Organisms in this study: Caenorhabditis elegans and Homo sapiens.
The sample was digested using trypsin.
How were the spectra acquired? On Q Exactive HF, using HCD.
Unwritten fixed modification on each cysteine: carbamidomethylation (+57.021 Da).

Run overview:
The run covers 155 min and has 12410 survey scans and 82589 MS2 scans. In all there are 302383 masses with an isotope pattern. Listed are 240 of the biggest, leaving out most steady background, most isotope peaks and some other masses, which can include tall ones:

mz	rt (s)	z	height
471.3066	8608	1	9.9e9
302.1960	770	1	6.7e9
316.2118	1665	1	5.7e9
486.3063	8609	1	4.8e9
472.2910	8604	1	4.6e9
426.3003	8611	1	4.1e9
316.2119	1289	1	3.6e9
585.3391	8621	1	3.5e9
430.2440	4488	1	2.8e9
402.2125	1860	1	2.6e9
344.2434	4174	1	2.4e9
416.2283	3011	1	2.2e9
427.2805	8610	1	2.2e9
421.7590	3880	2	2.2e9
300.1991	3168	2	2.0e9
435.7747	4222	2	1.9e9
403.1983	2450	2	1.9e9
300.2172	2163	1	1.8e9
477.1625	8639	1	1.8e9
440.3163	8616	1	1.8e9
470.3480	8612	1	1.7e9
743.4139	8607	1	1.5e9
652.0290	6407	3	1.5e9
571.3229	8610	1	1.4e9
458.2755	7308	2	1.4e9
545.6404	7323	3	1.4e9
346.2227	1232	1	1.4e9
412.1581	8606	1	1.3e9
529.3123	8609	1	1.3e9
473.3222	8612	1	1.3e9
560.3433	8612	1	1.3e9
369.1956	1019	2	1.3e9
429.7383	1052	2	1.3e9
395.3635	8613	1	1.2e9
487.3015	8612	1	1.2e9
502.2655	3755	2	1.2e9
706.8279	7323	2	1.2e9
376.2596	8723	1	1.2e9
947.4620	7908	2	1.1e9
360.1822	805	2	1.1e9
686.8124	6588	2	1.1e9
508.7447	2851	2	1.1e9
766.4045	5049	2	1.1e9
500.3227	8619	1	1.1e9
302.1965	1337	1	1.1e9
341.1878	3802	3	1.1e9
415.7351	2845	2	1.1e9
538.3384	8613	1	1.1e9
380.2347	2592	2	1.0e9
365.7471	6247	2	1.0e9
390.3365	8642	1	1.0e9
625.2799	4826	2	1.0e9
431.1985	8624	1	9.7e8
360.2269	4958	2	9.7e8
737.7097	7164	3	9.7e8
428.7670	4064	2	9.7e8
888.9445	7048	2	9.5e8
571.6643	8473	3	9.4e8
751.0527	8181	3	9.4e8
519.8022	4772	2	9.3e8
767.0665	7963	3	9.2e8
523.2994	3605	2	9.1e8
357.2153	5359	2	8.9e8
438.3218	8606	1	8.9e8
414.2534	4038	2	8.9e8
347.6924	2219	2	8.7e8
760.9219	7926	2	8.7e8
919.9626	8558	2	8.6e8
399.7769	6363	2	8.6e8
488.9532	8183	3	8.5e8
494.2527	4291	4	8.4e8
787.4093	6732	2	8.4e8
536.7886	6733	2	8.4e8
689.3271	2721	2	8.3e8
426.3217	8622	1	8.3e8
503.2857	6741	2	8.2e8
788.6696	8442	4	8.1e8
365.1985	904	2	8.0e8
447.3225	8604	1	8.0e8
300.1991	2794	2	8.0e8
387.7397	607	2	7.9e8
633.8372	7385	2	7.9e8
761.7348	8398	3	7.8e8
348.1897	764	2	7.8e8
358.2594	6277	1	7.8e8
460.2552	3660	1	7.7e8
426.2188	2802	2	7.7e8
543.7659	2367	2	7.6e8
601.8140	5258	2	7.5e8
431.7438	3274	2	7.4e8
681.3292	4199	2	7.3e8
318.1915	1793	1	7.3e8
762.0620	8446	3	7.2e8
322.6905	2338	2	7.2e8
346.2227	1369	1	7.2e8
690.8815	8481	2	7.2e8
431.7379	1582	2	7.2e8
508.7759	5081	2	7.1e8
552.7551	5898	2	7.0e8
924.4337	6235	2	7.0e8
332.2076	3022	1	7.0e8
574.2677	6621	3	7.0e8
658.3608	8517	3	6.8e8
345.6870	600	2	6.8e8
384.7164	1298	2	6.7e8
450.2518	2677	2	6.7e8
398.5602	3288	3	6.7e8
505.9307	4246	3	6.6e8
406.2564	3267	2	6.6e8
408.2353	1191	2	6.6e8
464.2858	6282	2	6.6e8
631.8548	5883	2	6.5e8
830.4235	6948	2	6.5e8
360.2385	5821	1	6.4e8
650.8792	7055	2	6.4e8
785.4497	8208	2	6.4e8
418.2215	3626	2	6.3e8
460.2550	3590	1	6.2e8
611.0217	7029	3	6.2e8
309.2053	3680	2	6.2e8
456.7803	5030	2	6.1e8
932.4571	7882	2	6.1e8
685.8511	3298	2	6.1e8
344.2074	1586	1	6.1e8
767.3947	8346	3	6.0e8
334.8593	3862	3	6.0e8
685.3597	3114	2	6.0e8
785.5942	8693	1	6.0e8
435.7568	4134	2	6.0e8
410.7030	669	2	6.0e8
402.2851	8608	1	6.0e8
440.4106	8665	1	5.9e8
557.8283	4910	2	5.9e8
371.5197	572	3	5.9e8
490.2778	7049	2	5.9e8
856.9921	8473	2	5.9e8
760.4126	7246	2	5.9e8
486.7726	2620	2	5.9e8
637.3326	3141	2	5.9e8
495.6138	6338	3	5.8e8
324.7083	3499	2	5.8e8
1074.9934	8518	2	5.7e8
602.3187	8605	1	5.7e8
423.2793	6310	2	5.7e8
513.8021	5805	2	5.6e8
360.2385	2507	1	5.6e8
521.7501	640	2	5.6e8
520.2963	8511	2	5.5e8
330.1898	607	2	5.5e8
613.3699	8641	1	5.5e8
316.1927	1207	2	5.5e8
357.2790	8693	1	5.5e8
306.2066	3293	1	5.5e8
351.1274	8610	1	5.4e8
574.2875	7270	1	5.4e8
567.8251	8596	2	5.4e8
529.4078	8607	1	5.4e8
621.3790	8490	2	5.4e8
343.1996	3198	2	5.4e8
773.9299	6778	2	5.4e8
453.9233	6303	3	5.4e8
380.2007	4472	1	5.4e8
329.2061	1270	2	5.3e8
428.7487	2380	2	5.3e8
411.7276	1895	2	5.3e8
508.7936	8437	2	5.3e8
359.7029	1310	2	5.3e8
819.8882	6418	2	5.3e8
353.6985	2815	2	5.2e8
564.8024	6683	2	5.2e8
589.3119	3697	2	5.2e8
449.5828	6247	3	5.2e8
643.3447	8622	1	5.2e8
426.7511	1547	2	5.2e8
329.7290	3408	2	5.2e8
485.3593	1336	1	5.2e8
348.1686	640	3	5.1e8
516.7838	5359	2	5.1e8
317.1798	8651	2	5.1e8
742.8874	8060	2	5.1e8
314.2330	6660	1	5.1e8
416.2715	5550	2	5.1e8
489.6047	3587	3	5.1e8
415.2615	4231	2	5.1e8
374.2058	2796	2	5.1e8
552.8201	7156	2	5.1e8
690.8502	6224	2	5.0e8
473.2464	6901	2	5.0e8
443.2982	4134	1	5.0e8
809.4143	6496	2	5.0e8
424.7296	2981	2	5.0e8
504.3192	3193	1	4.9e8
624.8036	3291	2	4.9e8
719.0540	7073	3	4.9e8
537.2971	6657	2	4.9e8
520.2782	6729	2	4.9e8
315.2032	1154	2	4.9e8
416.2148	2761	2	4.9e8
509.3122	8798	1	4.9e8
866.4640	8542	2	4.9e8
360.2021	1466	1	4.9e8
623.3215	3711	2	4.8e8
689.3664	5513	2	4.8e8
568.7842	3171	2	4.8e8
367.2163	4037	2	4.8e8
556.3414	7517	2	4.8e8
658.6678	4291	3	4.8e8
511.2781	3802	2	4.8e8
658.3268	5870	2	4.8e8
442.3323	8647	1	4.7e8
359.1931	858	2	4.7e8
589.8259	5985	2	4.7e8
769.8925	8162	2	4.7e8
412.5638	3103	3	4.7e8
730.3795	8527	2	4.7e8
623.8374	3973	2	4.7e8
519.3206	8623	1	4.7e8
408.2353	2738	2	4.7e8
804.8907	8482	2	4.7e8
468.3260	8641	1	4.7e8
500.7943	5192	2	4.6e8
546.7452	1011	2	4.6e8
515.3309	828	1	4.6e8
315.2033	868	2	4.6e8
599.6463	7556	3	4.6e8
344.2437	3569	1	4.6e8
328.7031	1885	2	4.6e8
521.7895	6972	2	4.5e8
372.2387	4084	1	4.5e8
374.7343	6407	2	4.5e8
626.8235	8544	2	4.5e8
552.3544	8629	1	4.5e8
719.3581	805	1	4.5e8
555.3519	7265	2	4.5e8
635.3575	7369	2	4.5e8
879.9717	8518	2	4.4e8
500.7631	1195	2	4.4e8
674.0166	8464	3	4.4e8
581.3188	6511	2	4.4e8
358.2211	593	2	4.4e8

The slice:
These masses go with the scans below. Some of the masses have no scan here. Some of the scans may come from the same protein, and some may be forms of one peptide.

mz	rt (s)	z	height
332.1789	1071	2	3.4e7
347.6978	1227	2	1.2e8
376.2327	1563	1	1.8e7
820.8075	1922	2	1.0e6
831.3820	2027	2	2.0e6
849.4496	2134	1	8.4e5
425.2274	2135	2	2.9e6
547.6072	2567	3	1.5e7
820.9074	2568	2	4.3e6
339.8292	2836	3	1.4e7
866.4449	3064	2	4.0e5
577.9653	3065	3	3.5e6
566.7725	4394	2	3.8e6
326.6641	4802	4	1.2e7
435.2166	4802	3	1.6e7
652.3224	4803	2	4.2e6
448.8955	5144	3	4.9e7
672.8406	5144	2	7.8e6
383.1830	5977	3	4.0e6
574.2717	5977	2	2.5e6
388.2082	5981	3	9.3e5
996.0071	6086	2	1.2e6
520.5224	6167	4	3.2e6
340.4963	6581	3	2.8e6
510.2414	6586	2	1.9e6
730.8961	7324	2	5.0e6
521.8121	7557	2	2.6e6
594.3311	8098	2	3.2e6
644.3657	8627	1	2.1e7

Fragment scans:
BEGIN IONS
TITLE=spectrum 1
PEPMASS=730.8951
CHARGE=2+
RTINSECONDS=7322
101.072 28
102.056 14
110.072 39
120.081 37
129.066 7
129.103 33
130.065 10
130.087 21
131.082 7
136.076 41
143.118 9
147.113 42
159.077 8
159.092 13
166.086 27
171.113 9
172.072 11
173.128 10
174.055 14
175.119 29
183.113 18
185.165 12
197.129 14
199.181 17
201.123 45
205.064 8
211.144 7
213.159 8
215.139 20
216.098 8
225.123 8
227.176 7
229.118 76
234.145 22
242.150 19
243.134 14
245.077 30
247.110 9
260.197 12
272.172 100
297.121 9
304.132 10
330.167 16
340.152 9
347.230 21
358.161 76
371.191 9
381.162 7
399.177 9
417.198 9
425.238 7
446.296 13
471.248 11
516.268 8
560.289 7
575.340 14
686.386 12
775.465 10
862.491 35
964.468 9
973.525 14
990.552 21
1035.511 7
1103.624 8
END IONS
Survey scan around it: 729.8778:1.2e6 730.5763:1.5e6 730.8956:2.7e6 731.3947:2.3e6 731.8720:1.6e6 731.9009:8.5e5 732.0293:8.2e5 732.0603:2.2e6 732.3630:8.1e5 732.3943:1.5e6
Top candidate: IDELQSSIEVLSK
Assignment confidence: 99%
Also possible: n/a
Fragment annotation:
- 101.072: imm Q
- 102.056: imm E
- 129.103: y1-H2O
- 130.087: y1-NH3
- 147.113: y1
- 201.123: a2
- 229.118: b2
- 234.145: y2
- 330.167: a3
- 340.152: b3-H2O
- 347.230: y3
- 358.161: b3
- 371.191: int ELQ
- 417.198: int SSIE
- 446.296: y4
- 471.248: b4
- 575.340: y5
- 862.491: y8
- 973.525: y9-NH3
- 990.552: y9
- 1103.624: y10

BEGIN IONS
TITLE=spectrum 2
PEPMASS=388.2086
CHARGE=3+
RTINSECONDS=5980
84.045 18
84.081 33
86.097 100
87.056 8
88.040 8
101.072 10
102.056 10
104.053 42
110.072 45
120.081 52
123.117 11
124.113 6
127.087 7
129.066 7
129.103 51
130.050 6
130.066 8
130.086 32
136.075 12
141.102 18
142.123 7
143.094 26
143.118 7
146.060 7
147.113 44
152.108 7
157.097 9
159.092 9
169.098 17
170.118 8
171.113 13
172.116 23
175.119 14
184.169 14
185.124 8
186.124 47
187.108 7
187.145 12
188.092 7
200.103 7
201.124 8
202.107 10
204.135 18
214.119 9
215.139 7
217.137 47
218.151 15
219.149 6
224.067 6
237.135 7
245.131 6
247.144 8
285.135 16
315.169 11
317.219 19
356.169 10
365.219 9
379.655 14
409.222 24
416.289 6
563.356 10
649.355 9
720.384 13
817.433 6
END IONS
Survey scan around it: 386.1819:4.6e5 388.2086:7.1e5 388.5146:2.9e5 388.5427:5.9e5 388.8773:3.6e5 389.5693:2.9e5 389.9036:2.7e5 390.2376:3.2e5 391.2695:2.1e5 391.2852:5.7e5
Top candidate: MLTPAFHFAK
Assignment confidence: 99%
Also possible: n/a
Fragment annotation:
- 84.081: imm K-NH3
- 86.097: imm L/I
- 104.053: imm M
- 110.072: imm H
- 120.081: imm F
- 129.103: y1-H2O
- 130.086: y1-NH3
- 141.102: int PA-CO
- 147.113: y1
- 169.098: int PA
- 187.145: int LT-CO
- 201.124: y2-NH3
- 215.139: int LT
- 217.137: a2
- 218.151: y2
- 245.131: b2
- 285.135: int FH
- 365.219: y3
- 409.222: y7²⁺
- 649.355: y5
- 720.384: y6
- 817.433: y7

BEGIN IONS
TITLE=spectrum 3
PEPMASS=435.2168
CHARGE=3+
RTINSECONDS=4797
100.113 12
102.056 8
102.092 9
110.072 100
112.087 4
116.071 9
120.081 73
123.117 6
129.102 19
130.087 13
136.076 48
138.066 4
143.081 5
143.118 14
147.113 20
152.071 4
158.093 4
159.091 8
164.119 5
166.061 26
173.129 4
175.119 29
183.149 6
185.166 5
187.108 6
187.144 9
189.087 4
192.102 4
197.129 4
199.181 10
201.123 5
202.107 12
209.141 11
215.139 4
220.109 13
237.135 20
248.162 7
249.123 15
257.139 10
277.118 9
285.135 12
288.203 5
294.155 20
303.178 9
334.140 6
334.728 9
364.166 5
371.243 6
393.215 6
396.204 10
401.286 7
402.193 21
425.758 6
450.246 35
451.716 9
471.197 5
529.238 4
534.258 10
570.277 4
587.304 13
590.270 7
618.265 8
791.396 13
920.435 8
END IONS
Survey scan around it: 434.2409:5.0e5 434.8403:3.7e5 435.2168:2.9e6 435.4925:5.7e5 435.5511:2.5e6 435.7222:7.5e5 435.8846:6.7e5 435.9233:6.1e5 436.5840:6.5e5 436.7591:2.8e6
Top candidate: VHFEGFHFQR
Assignment confidence: 99%
Also possible: n/a
Fragment annotation:
- 102.056: imm E
- 110.072: imm H
- 112.087: imm R-NH3
- 120.081: imm F
- 158.093: y1-NH3
- 175.119: y1
- 209.141: a2
- 237.135: b2
- 249.123: int FE-CO
- 257.139: int HF-CO
- 277.118: int FE
- 285.135: int HF
- 294.155: y4²⁺
- 303.178: y2
- 334.140: int FEG
- 396.204: y6²⁺
- 402.193: y9³⁺
- 450.246: y3
- 451.716: y7-H2O²⁺
- 471.197: int HFEG
- 534.258: y8²⁺
- 587.304: y4
- 791.396: y6
- 920.435: y7

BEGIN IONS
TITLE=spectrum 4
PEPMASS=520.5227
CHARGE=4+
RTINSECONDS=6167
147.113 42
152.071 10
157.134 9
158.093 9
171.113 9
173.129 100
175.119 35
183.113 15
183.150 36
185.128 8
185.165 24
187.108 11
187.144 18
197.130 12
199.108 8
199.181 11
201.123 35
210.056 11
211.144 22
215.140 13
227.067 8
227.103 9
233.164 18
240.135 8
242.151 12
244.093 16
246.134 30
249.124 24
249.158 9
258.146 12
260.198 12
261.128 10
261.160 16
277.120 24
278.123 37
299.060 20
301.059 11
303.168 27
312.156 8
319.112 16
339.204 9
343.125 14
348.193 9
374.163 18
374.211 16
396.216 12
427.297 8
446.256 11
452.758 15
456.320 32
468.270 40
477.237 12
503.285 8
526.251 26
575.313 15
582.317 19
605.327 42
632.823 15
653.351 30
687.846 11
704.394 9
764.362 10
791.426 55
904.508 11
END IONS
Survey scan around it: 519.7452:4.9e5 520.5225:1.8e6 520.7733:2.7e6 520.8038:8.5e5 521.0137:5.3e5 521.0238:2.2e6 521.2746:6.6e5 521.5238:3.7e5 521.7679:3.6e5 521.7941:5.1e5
Top candidate: SIFEPLQDGSTISVHGHVR
Assignment confidence: 99%
Also possible: n/a
Fragment annotation:
- 158.093: y1-NH3
- 173.129: a2
- 175.119: y1
- 183.113: b2-H2O
- 201.123: b2
- 303.168: y5²⁺
- 339.204: int PLQ
- 348.193: b3
- 396.216: y7²⁺
- 452.758: y8²⁺
- 468.270: y4
- 477.237: b4
- 503.285: y9²⁺
- 575.313: y11²⁺
- 605.327: y5
- 632.823: y12²⁺
- 687.846: y13-H2O²⁺
- 704.394: y6
- 791.426: y7
- 904.508: y8

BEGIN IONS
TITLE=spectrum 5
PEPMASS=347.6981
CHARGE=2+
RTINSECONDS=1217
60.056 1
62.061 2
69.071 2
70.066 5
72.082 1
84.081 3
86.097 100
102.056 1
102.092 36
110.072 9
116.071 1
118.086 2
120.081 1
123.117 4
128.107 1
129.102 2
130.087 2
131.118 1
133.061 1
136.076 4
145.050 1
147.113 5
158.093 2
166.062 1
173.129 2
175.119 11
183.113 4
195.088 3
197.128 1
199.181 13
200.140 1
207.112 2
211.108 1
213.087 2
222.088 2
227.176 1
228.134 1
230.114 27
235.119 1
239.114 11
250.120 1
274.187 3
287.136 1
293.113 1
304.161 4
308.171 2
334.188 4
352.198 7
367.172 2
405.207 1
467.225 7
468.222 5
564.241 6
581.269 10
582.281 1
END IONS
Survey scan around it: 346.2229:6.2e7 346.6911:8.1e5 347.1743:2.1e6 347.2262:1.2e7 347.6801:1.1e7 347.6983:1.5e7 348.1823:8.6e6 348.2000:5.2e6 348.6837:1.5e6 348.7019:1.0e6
Top candidate: not identified

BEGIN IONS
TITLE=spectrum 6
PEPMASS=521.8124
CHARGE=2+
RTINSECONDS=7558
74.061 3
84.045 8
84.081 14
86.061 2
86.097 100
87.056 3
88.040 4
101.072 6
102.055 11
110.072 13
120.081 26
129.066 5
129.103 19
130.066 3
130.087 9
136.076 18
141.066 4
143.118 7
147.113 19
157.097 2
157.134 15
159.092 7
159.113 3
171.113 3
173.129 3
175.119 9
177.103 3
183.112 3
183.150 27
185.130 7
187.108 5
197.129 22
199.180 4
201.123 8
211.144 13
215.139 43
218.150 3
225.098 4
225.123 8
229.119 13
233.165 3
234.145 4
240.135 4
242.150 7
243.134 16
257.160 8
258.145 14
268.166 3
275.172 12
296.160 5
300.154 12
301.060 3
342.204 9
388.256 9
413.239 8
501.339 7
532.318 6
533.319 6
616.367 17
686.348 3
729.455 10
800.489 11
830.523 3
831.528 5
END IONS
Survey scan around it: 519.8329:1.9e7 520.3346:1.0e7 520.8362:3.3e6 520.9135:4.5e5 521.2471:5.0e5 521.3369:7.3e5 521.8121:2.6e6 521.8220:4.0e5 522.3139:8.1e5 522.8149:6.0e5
Top candidate: ELALDLLQK
Assignment confidence: 99%
Also possible: n/a
Fragment annotation:
- 84.045: imm E-H2O
- 84.081: imm K-NH3
- 86.097: imm L/I
- 88.040: imm D
- 101.072: imm Q
- 102.055: a1
- 129.103: y1-H2O
- 130.087: y1-NH3
- 147.113: y1
- 157.134: int LA-CO
- 185.130: int LA
- 201.123: int LD-CO
- 215.139: a2
- 225.123: b2-H2O
- 229.119: int LD
- 242.150: int LQ
- 243.134: b2
- 257.160: y2-H2O
- 258.145: y2-NH3
- 275.172: y2
- 296.160: b3-H2O
- 300.154: int ALD
- 342.204: int LDL
- 388.256: y3
- 413.239: int LALD
- 501.339: y4
- 616.367: y5
- 729.455: y6
- 800.489: y7

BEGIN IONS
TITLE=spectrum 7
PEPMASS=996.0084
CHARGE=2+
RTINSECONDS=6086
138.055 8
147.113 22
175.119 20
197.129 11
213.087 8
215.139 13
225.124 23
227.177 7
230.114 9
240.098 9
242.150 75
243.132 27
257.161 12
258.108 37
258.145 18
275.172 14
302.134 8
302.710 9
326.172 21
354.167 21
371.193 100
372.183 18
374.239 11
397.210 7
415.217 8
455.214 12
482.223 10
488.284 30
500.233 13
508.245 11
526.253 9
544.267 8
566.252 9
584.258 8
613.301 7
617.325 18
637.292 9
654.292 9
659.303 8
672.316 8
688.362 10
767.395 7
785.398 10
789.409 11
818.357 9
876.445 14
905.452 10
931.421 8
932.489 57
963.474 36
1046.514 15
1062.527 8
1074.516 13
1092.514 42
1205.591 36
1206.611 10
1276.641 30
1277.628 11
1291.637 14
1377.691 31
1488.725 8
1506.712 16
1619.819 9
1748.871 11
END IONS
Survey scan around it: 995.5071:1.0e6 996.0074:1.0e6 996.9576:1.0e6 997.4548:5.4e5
Top candidate: IQELETAIESSTAENVQK with an M+1 precursor
Assignment confidence: 99%
Also possible: n/a
Fragment annotation:
- 147.113: y1
- 225.124: b2-NH3
- 230.114: int QE-CO
- 240.098: int QE-H2O
- 242.150: b2
- 257.161: y2-H2O
- 258.108: int QE
- 258.145: y2-NH3
- 275.172: y2
- 302.134: int ETA
- 354.167: b3-NH3
- 371.193: b3
- 374.239: y3
- 415.217: int LETA
- 488.284: y4
- 500.233: int QELE
- 617.325: y5
- 688.362: y6
- 767.395: b7-H2O
- 785.398: b7
- 789.409: y7
- 876.445: y8
- 963.474: y9
- 1074.516: y10-H2O
- 1092.514: y10
- 1205.591: y11
- 1276.641: y12
- 1377.691: y13
- 1488.725: y14-H2O
- 1506.712: y14
- 1619.819: y15
- 1748.871: y16

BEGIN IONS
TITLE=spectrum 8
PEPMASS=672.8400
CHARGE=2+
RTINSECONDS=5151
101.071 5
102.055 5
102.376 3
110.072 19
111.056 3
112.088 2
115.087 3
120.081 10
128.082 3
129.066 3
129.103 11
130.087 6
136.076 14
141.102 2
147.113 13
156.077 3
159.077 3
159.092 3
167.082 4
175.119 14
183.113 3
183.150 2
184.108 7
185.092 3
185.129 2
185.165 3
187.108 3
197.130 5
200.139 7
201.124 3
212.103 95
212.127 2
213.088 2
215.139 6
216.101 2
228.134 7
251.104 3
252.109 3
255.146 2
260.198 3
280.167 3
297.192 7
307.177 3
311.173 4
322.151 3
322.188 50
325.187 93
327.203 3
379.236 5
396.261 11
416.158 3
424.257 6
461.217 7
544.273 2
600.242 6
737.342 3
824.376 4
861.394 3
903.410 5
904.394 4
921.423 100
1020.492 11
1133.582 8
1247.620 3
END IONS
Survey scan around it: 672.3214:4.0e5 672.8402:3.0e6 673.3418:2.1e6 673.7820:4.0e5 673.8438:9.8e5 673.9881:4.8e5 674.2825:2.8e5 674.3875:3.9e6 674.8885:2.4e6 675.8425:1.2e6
Top candidate: PNLVPSHYDFR
Assignment confidence: 99%
Also possible: n/a
Fragment annotation:
- 110.072: imm H
- 112.088: imm R-NH3
- 120.081: imm F
- 136.076: imm Y
- 167.082: int PS-H2O
- 175.119: y1
- 184.108: a2
- 185.092: int PS
- 197.130: int VP
- 200.139: int NL-CO
- 212.103: b2
- 228.134: int NL
- 297.192: a3
- 307.177: b3-H2O
- 322.151: int PSH
- 322.188: y2
- 325.187: b3
- 327.203: int NLV
- 396.261: a4
- 416.158: int HYD
- 424.257: b4
- 461.217: y7²⁺
- 600.242: int PSHYD
- 737.342: y5
- 824.376: y6
- 903.410: y7-H2O
- 904.394: y7-NH3
- 921.423: y7
- 1020.492: y8
- 1133.582: y9
- 1247.620: y10

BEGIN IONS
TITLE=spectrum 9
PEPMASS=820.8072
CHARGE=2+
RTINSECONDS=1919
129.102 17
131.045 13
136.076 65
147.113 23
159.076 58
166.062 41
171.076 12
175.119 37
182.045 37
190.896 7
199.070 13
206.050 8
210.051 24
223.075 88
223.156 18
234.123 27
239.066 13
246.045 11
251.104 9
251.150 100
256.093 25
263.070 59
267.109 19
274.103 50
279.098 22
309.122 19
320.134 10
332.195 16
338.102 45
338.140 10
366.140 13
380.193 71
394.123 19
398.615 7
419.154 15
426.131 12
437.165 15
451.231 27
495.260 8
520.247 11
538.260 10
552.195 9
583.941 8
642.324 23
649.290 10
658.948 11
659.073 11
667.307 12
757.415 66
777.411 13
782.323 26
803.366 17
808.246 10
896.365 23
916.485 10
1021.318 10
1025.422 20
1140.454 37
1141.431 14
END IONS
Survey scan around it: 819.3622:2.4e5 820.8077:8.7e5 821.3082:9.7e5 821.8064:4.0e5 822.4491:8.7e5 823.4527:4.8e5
Top candidate: IHEASEDNEDYDM[Oxidation]G
Assignment confidence: 99%
Also possible: n/a
Fragment annotation:
- 136.076: imm Y
- 159.076: y2-CH4SO
- 223.075: y2
- 223.156: a2
- 251.150: b2
- 274.103: y3-CH4SO
- 338.102: y3
- 380.193: b3
- 394.123: int DYD
- 426.131: int YDM[Oxidation]
- 437.165: y4-CH4SO
- 451.231: b4
- 520.247: b5-H2O
- 538.260: b5
- 552.195: y5-CH4SO
- 649.290: b6-H2O
- 667.307: b6
- 782.323: b7
- 896.365: b8
- 1025.422: b9
- 1140.454: b10

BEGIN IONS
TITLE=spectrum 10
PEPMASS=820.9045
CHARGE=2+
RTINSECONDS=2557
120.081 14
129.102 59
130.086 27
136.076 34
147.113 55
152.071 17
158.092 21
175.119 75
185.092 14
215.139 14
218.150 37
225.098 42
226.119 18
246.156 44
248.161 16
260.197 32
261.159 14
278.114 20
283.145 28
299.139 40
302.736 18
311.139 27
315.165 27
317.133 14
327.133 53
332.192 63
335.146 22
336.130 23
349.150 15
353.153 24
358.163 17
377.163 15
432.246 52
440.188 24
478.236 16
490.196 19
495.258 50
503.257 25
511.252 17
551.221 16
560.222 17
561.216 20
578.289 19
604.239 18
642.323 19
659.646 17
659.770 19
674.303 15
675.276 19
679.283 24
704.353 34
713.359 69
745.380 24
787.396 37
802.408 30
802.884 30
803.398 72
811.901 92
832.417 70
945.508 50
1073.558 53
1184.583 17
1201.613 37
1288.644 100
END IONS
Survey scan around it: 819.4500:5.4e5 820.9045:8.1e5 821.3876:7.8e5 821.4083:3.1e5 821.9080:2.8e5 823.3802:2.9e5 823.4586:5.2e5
Top candidate: QSHSQQLSEIQEAR
Assignment confidence: 99%
Also possible: n/a
Fragment annotation:
- 158.092: y1-NH3
- 175.119: y1
- 225.098: int SH
- 246.156: y2
- 335.146: b3-H2O
- 336.130: b3-NH3
- 353.153: b3
- 440.188: b4
- 503.257: y4
- 551.221: b5-NH3
- 679.283: b6-NH3
- 704.353: y12-H2O²⁺
- 713.359: y12²⁺
- 745.380: y6
- 811.901: parent-H2O²⁺
- 832.417: y7
- 945.508: y8
- 1073.558: y9
- 1184.583: y10-NH3
- 1201.613: y10
- 1288.644: y11

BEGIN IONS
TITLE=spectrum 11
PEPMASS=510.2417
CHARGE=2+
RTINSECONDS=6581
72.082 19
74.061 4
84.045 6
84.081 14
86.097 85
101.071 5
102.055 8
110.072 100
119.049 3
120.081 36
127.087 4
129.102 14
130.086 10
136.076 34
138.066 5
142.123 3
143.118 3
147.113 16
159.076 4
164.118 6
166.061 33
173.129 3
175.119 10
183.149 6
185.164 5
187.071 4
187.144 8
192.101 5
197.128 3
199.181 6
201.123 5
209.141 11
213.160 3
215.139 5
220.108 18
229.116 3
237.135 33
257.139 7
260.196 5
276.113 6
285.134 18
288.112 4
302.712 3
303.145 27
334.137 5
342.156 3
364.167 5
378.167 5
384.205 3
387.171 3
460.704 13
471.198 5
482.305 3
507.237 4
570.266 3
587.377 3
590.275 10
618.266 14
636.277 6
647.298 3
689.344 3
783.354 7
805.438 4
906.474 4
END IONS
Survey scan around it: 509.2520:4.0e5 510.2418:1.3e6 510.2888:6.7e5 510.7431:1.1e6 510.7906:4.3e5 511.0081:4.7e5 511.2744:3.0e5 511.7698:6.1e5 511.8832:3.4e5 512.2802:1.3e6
Relative to scan 3, the neutral mass is about 284.16 Da lighter. Shared peaks include scan 3's b2. Moved by the same mass: scan 3's y4 to 303.145 (y2 here), y6 to 507.237 (y4 here), y7 to 636.277 (y5 here).
Top candidate: VHFEGFHF
Assignment confidence: 99%
Also possible: n/a
Fragment annotation:
- 72.082: imm V
- 84.045: imm E-H2O
- 102.055: imm E
- 110.072: imm H
- 120.081: imm F
- 209.141: a2
- 237.135: b2
- 285.134: y2-H2O
- 303.145: y2
- 334.137: int FEG
- 342.156: int GFH
- 384.205: b3
- 460.704: y7²⁺
- 471.198: int HFEG
- 507.237: y4
- 570.266: b5
- 618.266: y5-H2O
- 636.277: y5
- 783.354: y6

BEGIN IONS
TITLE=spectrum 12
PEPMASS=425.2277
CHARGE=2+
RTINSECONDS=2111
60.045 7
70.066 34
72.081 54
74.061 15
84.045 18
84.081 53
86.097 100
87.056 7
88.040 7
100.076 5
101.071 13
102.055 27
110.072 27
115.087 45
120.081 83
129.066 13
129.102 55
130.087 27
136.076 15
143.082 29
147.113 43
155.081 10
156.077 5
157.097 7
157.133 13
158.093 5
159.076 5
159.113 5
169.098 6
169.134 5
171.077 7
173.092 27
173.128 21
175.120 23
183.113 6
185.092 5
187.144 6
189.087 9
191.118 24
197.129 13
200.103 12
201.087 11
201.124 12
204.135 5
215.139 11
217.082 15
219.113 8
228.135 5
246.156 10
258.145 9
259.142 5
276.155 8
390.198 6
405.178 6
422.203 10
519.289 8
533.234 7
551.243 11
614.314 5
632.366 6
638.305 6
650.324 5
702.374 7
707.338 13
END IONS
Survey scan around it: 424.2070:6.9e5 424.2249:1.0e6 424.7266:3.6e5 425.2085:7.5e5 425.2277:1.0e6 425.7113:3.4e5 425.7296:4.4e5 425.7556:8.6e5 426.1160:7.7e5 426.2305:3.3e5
Top candidate: FAQLNEK
Assignment confidence: 95%
Also possible: n/a
Fragment annotation:
- 84.045: imm E-H2O
- 84.081: imm K-NH3
- 86.097: imm L/I
- 87.056: imm N
- 101.071: imm Q
- 102.055: imm E
- 120.081: imm F
- 129.102: y1-H2O
- 130.087: y1-NH3
- 147.113: y1
- 191.118: a2
- 219.113: b2
- 258.145: y2-H2O
- 276.155: y2
- 390.198: y3
- 614.314: y5-NH3
- 702.374: y6

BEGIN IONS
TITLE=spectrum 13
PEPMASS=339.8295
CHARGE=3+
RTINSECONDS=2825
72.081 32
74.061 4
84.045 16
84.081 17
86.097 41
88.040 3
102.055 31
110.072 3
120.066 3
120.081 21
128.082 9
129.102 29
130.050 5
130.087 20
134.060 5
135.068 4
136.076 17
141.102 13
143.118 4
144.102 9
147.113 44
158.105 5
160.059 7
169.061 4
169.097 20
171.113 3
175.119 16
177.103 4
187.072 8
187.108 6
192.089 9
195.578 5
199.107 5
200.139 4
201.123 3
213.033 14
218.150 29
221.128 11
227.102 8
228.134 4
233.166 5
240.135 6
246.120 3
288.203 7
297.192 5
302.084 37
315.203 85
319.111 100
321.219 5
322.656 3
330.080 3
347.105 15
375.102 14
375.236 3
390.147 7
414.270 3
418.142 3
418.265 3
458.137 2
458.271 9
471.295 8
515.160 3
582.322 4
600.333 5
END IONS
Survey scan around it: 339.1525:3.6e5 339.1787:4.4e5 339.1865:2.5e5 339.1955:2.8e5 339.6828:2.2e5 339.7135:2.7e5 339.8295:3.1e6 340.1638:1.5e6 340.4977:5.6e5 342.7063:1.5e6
Top candidate: EETDEPVAK
Assignment confidence: 55%
Also possible: EETDEVPAK, probability 35%
Fragment annotation under the best match:
- 72.081: imm V
- 74.061: y1²⁺
- 84.045: imm E-H2O
- 84.081: imm K-NH3
- 88.040: imm D
- 102.055: a1
- 129.102: y1-H2O
- 130.087: y1-NH3
- 147.113: y1
- 200.139: y2-H2O
- 201.123: y2-NH3
- 218.150: y2
- 414.270: y4

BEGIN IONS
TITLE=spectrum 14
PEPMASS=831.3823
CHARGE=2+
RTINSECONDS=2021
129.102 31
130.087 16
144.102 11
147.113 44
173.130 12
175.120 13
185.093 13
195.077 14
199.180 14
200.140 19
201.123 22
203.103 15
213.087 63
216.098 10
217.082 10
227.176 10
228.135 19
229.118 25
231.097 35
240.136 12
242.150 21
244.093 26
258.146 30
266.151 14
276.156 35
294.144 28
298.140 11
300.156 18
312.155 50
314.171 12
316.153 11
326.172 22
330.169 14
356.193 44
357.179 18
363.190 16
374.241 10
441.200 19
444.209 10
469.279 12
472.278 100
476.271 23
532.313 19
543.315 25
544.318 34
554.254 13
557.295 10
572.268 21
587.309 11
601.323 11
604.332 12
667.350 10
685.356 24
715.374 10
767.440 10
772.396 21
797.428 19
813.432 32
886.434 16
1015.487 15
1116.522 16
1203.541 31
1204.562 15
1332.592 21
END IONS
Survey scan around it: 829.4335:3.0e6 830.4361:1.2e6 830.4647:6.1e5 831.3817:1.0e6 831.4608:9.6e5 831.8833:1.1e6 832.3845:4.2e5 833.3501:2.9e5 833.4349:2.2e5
Top candidate: ETVESTENGNEPVEK
Assignment confidence: 99%
Also possible: n/a
Fragment annotation:
- 129.102: y1-H2O
- 130.087: y1-NH3
- 147.113: y1
- 173.130: int TV-CO
- 201.123: int TV
- 203.103: a2
- 213.087: b2-H2O
- 216.098: int EN-CO
- 217.082: int ES
- 229.118: int VE
- 231.097: b2
- 244.093: int EN
- 258.146: y2-H2O
- 276.156: y2
- 298.140: int VES-H2O
- 312.155: b3-H2O
- 316.153: int VES
- 326.172: int EPV
- 330.169: b3
- 441.200: b4-H2O
- 472.278: y4
- 601.323: y5
- 715.374: y6
- 772.396: y7
- 886.434: y8
- 1015.487: y9
- 1116.522: y10
- 1203.541: y11
- 1332.592: y12

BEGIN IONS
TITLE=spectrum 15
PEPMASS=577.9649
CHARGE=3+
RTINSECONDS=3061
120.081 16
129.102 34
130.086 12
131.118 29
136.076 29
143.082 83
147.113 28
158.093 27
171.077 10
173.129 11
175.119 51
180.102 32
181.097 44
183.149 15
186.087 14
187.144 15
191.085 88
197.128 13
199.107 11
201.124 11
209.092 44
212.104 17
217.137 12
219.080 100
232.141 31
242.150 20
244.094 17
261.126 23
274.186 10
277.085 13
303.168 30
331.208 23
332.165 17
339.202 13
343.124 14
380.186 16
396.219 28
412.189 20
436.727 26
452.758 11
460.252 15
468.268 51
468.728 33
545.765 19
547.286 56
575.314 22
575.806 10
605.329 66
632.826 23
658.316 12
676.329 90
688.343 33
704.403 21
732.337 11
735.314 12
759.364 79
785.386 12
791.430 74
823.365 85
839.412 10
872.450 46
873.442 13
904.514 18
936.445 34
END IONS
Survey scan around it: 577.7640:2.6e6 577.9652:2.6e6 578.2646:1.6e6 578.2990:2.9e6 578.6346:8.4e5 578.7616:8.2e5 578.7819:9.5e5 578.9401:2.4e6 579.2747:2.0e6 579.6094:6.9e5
Against scan 4, this peptide measures about 347.19 Da lighter. Shared peaks include that scan's y5²⁺, y6, y7, y7²⁺, y8, y8²⁺, y11²⁺ and y12²⁺.
Top candidate: EPLQDGSTISVHGHVR
Assignment confidence: 99%
Also possible: n/a
Fragment annotation:
- 158.093: y1-NH3
- 175.119: y1
- 199.107: a2
- 209.092: b2-H2O
- 274.186: y2
- 303.168: y5²⁺
- 339.202: int PLQ
- 396.219: y7²⁺
- 452.758: y8²⁺
- 468.268: y4
- 575.314: y11²⁺
- 605.329: y5
- 632.826: y12²⁺
- 688.343: y13-NH3²⁺
- 704.403: y6
- 791.430: y7
- 904.514: y8

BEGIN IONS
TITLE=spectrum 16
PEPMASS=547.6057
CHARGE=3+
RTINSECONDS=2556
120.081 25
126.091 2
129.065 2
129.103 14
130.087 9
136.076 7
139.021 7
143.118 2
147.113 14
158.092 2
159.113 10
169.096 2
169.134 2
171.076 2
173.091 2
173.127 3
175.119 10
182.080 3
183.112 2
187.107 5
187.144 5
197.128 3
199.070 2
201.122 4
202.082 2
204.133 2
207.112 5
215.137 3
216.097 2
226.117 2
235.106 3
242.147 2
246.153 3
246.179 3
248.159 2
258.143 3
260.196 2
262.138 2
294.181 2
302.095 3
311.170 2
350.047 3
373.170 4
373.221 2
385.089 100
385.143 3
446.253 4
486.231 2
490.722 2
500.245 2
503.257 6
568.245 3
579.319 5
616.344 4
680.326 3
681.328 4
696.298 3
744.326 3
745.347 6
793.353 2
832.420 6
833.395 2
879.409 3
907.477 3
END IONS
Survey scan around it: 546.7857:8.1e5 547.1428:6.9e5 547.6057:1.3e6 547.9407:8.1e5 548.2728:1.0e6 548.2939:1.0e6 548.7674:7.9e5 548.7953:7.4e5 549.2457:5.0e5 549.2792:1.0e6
Same neutral mass as scan 10, at another charge and at about the same time. Shared peaks include that scan's y1, y2, y4 and y7.
Top candidate: QSHSQQLSEIQEAR
Assignment confidence: 90%
Also possible: n/a
Fragment annotation:
- 158.092: y1-NH3
- 175.119: y1
- 199.070: b2-NH3
- 216.097: b2
- 246.153: y2
- 486.231: y4-NH3
- 503.257: y4
- 568.245: b5
- 616.344: y5
- 696.298: b6
- 832.420: y7
- 879.409: b8-NH3

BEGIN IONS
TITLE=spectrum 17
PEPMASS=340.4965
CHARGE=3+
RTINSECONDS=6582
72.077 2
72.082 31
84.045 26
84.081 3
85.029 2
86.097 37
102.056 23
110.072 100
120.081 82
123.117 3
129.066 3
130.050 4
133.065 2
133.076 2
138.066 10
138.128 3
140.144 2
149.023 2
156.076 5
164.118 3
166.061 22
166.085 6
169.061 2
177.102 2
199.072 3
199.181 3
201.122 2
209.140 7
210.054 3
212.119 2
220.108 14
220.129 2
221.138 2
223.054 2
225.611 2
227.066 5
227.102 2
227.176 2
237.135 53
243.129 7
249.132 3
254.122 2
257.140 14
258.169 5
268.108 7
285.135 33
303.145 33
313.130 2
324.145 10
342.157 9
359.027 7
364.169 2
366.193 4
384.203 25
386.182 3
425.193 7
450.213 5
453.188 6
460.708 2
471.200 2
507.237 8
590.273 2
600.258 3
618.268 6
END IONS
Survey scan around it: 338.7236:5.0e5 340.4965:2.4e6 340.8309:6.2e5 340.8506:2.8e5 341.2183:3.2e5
Same neutral mass as scan 11, in a different charge state and at about the same time. Recurring here: scan 11's b2, b3, y2, y4 and y7²⁺.
Top candidate: VHFEGFHF
Assignment confidence: 99%
Also possible: n/a
Fragment annotation:
- 72.082: imm V
- 84.045: imm E-H2O
- 102.056: imm E
- 110.072: imm H
- 120.081: imm F
- 166.085: y1
- 209.140: a2
- 225.611: y3²⁺
- 237.135: b2
- 254.122: y4²⁺
- 285.135: y2-H2O
- 303.145: y2
- 342.157: int GFH
- 366.193: b3-H2O
- 384.203: b3
- 450.213: y3
- 460.708: y7²⁺
- 471.200: int HFEG
- 507.237: y4
- 618.268: y5-H2O

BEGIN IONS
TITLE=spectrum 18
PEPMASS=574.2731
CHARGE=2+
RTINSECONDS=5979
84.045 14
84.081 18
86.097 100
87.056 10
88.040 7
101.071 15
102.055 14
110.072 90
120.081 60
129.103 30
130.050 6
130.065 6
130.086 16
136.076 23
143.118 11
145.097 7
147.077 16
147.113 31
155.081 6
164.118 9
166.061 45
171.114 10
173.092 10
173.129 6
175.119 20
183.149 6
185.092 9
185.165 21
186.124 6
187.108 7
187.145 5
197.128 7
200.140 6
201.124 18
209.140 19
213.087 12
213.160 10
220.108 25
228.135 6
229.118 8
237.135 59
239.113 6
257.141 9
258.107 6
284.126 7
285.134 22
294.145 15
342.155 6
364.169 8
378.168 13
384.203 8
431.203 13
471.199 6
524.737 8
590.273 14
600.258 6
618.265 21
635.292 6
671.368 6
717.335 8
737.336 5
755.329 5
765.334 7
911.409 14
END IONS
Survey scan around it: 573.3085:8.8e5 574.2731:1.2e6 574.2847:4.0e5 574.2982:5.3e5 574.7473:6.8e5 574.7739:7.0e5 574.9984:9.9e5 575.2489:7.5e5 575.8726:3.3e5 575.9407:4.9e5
Relative to scan 11, the neutral mass is about 128.06 Da heavier. Shared peaks include that scan's b2 and b3. Moved by the same mass, divided by the ion's charge: that scan's y2 to 431.203 (y3 here), y4 to 635.292 (y5 here), y6 to 911.409 (y7 here), y7²⁺ to 524.737 (y8²⁺ here).
Top candidate: VHFEGFHFQ
Assignment confidence: 99%
Also possible: n/a
Fragment annotation:
- 84.045: imm E-H2O
- 101.071: imm Q
- 102.055: imm E
- 110.072: imm H
- 120.081: imm F
- 130.050: y1-NH3
- 147.077: y1
- 209.140: a2
- 237.135: b2
- 294.145: y2
- 342.155: int GFH
- 384.203: b3
- 431.203: y3
- 471.199: int HFEG
- 524.737: y8²⁺
- 618.265: y5-NH3
- 635.292: y5
- 717.335: b6
- 911.409: y7

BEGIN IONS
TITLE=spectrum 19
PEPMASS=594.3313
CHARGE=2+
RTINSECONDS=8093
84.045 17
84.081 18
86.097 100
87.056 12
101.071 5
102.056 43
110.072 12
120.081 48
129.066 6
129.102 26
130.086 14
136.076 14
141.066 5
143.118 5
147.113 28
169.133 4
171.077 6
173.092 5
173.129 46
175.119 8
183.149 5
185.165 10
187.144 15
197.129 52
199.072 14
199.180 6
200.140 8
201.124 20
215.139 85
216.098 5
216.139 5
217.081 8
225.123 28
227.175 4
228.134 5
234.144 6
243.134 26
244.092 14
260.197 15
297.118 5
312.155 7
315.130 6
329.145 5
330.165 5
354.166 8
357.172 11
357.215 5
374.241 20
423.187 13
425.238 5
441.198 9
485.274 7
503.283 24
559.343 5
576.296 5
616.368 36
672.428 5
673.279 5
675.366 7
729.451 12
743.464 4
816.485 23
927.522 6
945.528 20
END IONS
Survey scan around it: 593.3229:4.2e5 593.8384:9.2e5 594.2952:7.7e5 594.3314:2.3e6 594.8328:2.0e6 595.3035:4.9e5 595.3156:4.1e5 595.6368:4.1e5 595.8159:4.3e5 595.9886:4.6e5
Top candidate: ELESLLENLK
Assignment confidence: 99%
Also possible: n/a
Fragment annotation:
- 84.045: imm E-H2O
- 84.081: imm K-NH3
- 86.097: imm L/I
- 87.056: imm N
- 102.056: a1
- 129.102: y1-H2O
- 130.086: y1-NH3
- 147.113: y1
- 173.129: int SL-CO
- 199.072: int ES-H2O
- 199.180: int LL-CO
- 200.140: int NL-CO
- 201.124: int SL
- 215.139: a2
- 216.098: int EN-CO
- 217.081: int ES
- 225.123: b2-H2O
- 227.175: int LL
- 228.134: int NL
- 243.134: b2
- 244.092: int EN
- 260.197: y2
- 312.155: int LES-H2O
- 330.165: int LES
- 354.166: b3-H2O
- 357.215: y3-NH3
- 374.241: y3
- 441.198: b4-H2O
- 485.274: y4-H2O
- 503.283: y4
- 616.368: y5
- 729.451: y6
- 816.485: y7
- 927.522: y8-H2O
- 945.528: y8

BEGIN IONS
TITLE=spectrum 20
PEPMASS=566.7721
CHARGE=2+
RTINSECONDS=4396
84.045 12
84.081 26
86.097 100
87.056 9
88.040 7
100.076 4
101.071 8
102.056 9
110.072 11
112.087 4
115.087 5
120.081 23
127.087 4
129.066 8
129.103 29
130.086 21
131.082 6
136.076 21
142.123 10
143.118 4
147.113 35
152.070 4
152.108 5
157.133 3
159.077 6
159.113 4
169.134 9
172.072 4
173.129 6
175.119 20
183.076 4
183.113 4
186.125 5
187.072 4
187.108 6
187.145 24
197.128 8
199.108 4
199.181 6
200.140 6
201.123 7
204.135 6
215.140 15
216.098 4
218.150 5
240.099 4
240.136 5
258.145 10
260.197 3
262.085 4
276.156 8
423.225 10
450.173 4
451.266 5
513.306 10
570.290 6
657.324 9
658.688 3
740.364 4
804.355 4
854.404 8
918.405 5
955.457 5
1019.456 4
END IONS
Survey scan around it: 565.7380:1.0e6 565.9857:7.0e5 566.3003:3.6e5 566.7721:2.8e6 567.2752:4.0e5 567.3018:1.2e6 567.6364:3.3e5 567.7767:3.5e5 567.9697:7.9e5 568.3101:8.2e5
Top candidate: LTNM[Oxidation]SFFEK
Assignment confidence: 99%
Also possible: n/a
Fragment annotation:
- 84.045: imm E-H2O
- 84.081: imm K-NH3
- 86.097: imm L/I
- 87.056: imm N
- 102.056: imm E
- 120.081: imm F
- 129.103: y1-H2O
- 130.086: y1-NH3
- 147.113: y1
- 187.145: a2
- 197.128: b2-H2O
- 215.140: b2
- 216.098: int TN
- 258.145: y2-H2O
- 262.085: int NM[Oxidation]
- 276.156: y2
- 423.225: y3
- 570.290: y4
- 657.324: y5
- 740.364: y6-CH4SO
- 804.355: y6
- 854.404: y7-CH4SO
- 918.405: y7
- 955.457: y8-CH4SO
- 1019.456: y8

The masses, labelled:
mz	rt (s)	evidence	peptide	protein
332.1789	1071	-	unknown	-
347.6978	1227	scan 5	unknown	-
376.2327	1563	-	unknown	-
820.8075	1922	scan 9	IHEASEDNEDYDM[Oxidation]G	akt-1
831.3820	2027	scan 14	ETVESTENGNEPVEK	gldi-11
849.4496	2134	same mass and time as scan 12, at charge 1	FAQLNEK	cyp-29a2
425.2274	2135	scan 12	FAQLNEK	cyp-29a2
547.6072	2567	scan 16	QSHSQQLSEIQEAR	hcp-1
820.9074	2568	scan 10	QSHSQQLSEIQEAR	hcp-1
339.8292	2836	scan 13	EETDEPVAK (uncertain)	gldi-11, if the peptide is right
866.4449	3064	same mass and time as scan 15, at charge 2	EPLQDGSTISVHGHVR	lec-10
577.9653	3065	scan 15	EPLQDGSTISVHGHVR	lec-10
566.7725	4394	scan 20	LTNM[Oxidation]SFFEK	Activin_recp domain-containing protein (Q7K7C1)
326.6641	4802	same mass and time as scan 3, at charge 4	VHFEGFHFQR	lec-10
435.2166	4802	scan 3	VHFEGFHFQR	lec-10
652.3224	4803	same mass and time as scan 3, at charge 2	VHFEGFHFQR	lec-10
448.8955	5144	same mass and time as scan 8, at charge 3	PNLVPSHYDFR	cox-5b
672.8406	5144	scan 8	PNLVPSHYDFR	cox-5b
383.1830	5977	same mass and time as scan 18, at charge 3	VHFEGFHFQ	lec-10
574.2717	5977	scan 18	VHFEGFHFQ	lec-10
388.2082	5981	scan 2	MLTPAFHFAK	cyp-29a2
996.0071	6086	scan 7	IQELETAIESSTAENVQK with an M+1 precursor	hcp-1
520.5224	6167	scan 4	SIFEPLQDGSTISVHGHVR	lec-10
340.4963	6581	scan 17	VHFEGFHF	lec-10
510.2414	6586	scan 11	VHFEGFHF	lec-10
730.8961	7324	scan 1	IDELQSSIEVLSK	hcp-1
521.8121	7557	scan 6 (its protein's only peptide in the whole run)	ELALDLLQK	Potassium channel tetramerisation-type BTB domain-containing protein (Q8MQ13) (rests on one peptide)
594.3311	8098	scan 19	ELESLLENLK	hcp-1
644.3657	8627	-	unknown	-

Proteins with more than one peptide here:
- Scans 1, 7, 10, 16 and 19: 4 peptides of HoloCentric chromosome binding Protein (hcp-1, O76447). These scans cover residues 246-259, 637-649, 882-891 and 1009-1026 of its 1475 residues.
- Scans 2 and 12: 2 peptides of Cytochrome P450 (cyp-29a2, G5EC97). These scans cover residues 138-147 and 454-460 of its 503 residues.
- Scans 3, 4, 11, 15, 17 and 18: 5 peptides of Galectin (lec-10, G5EBV4). These scans cover residues 14-32 and 135-144 of its 192 residues.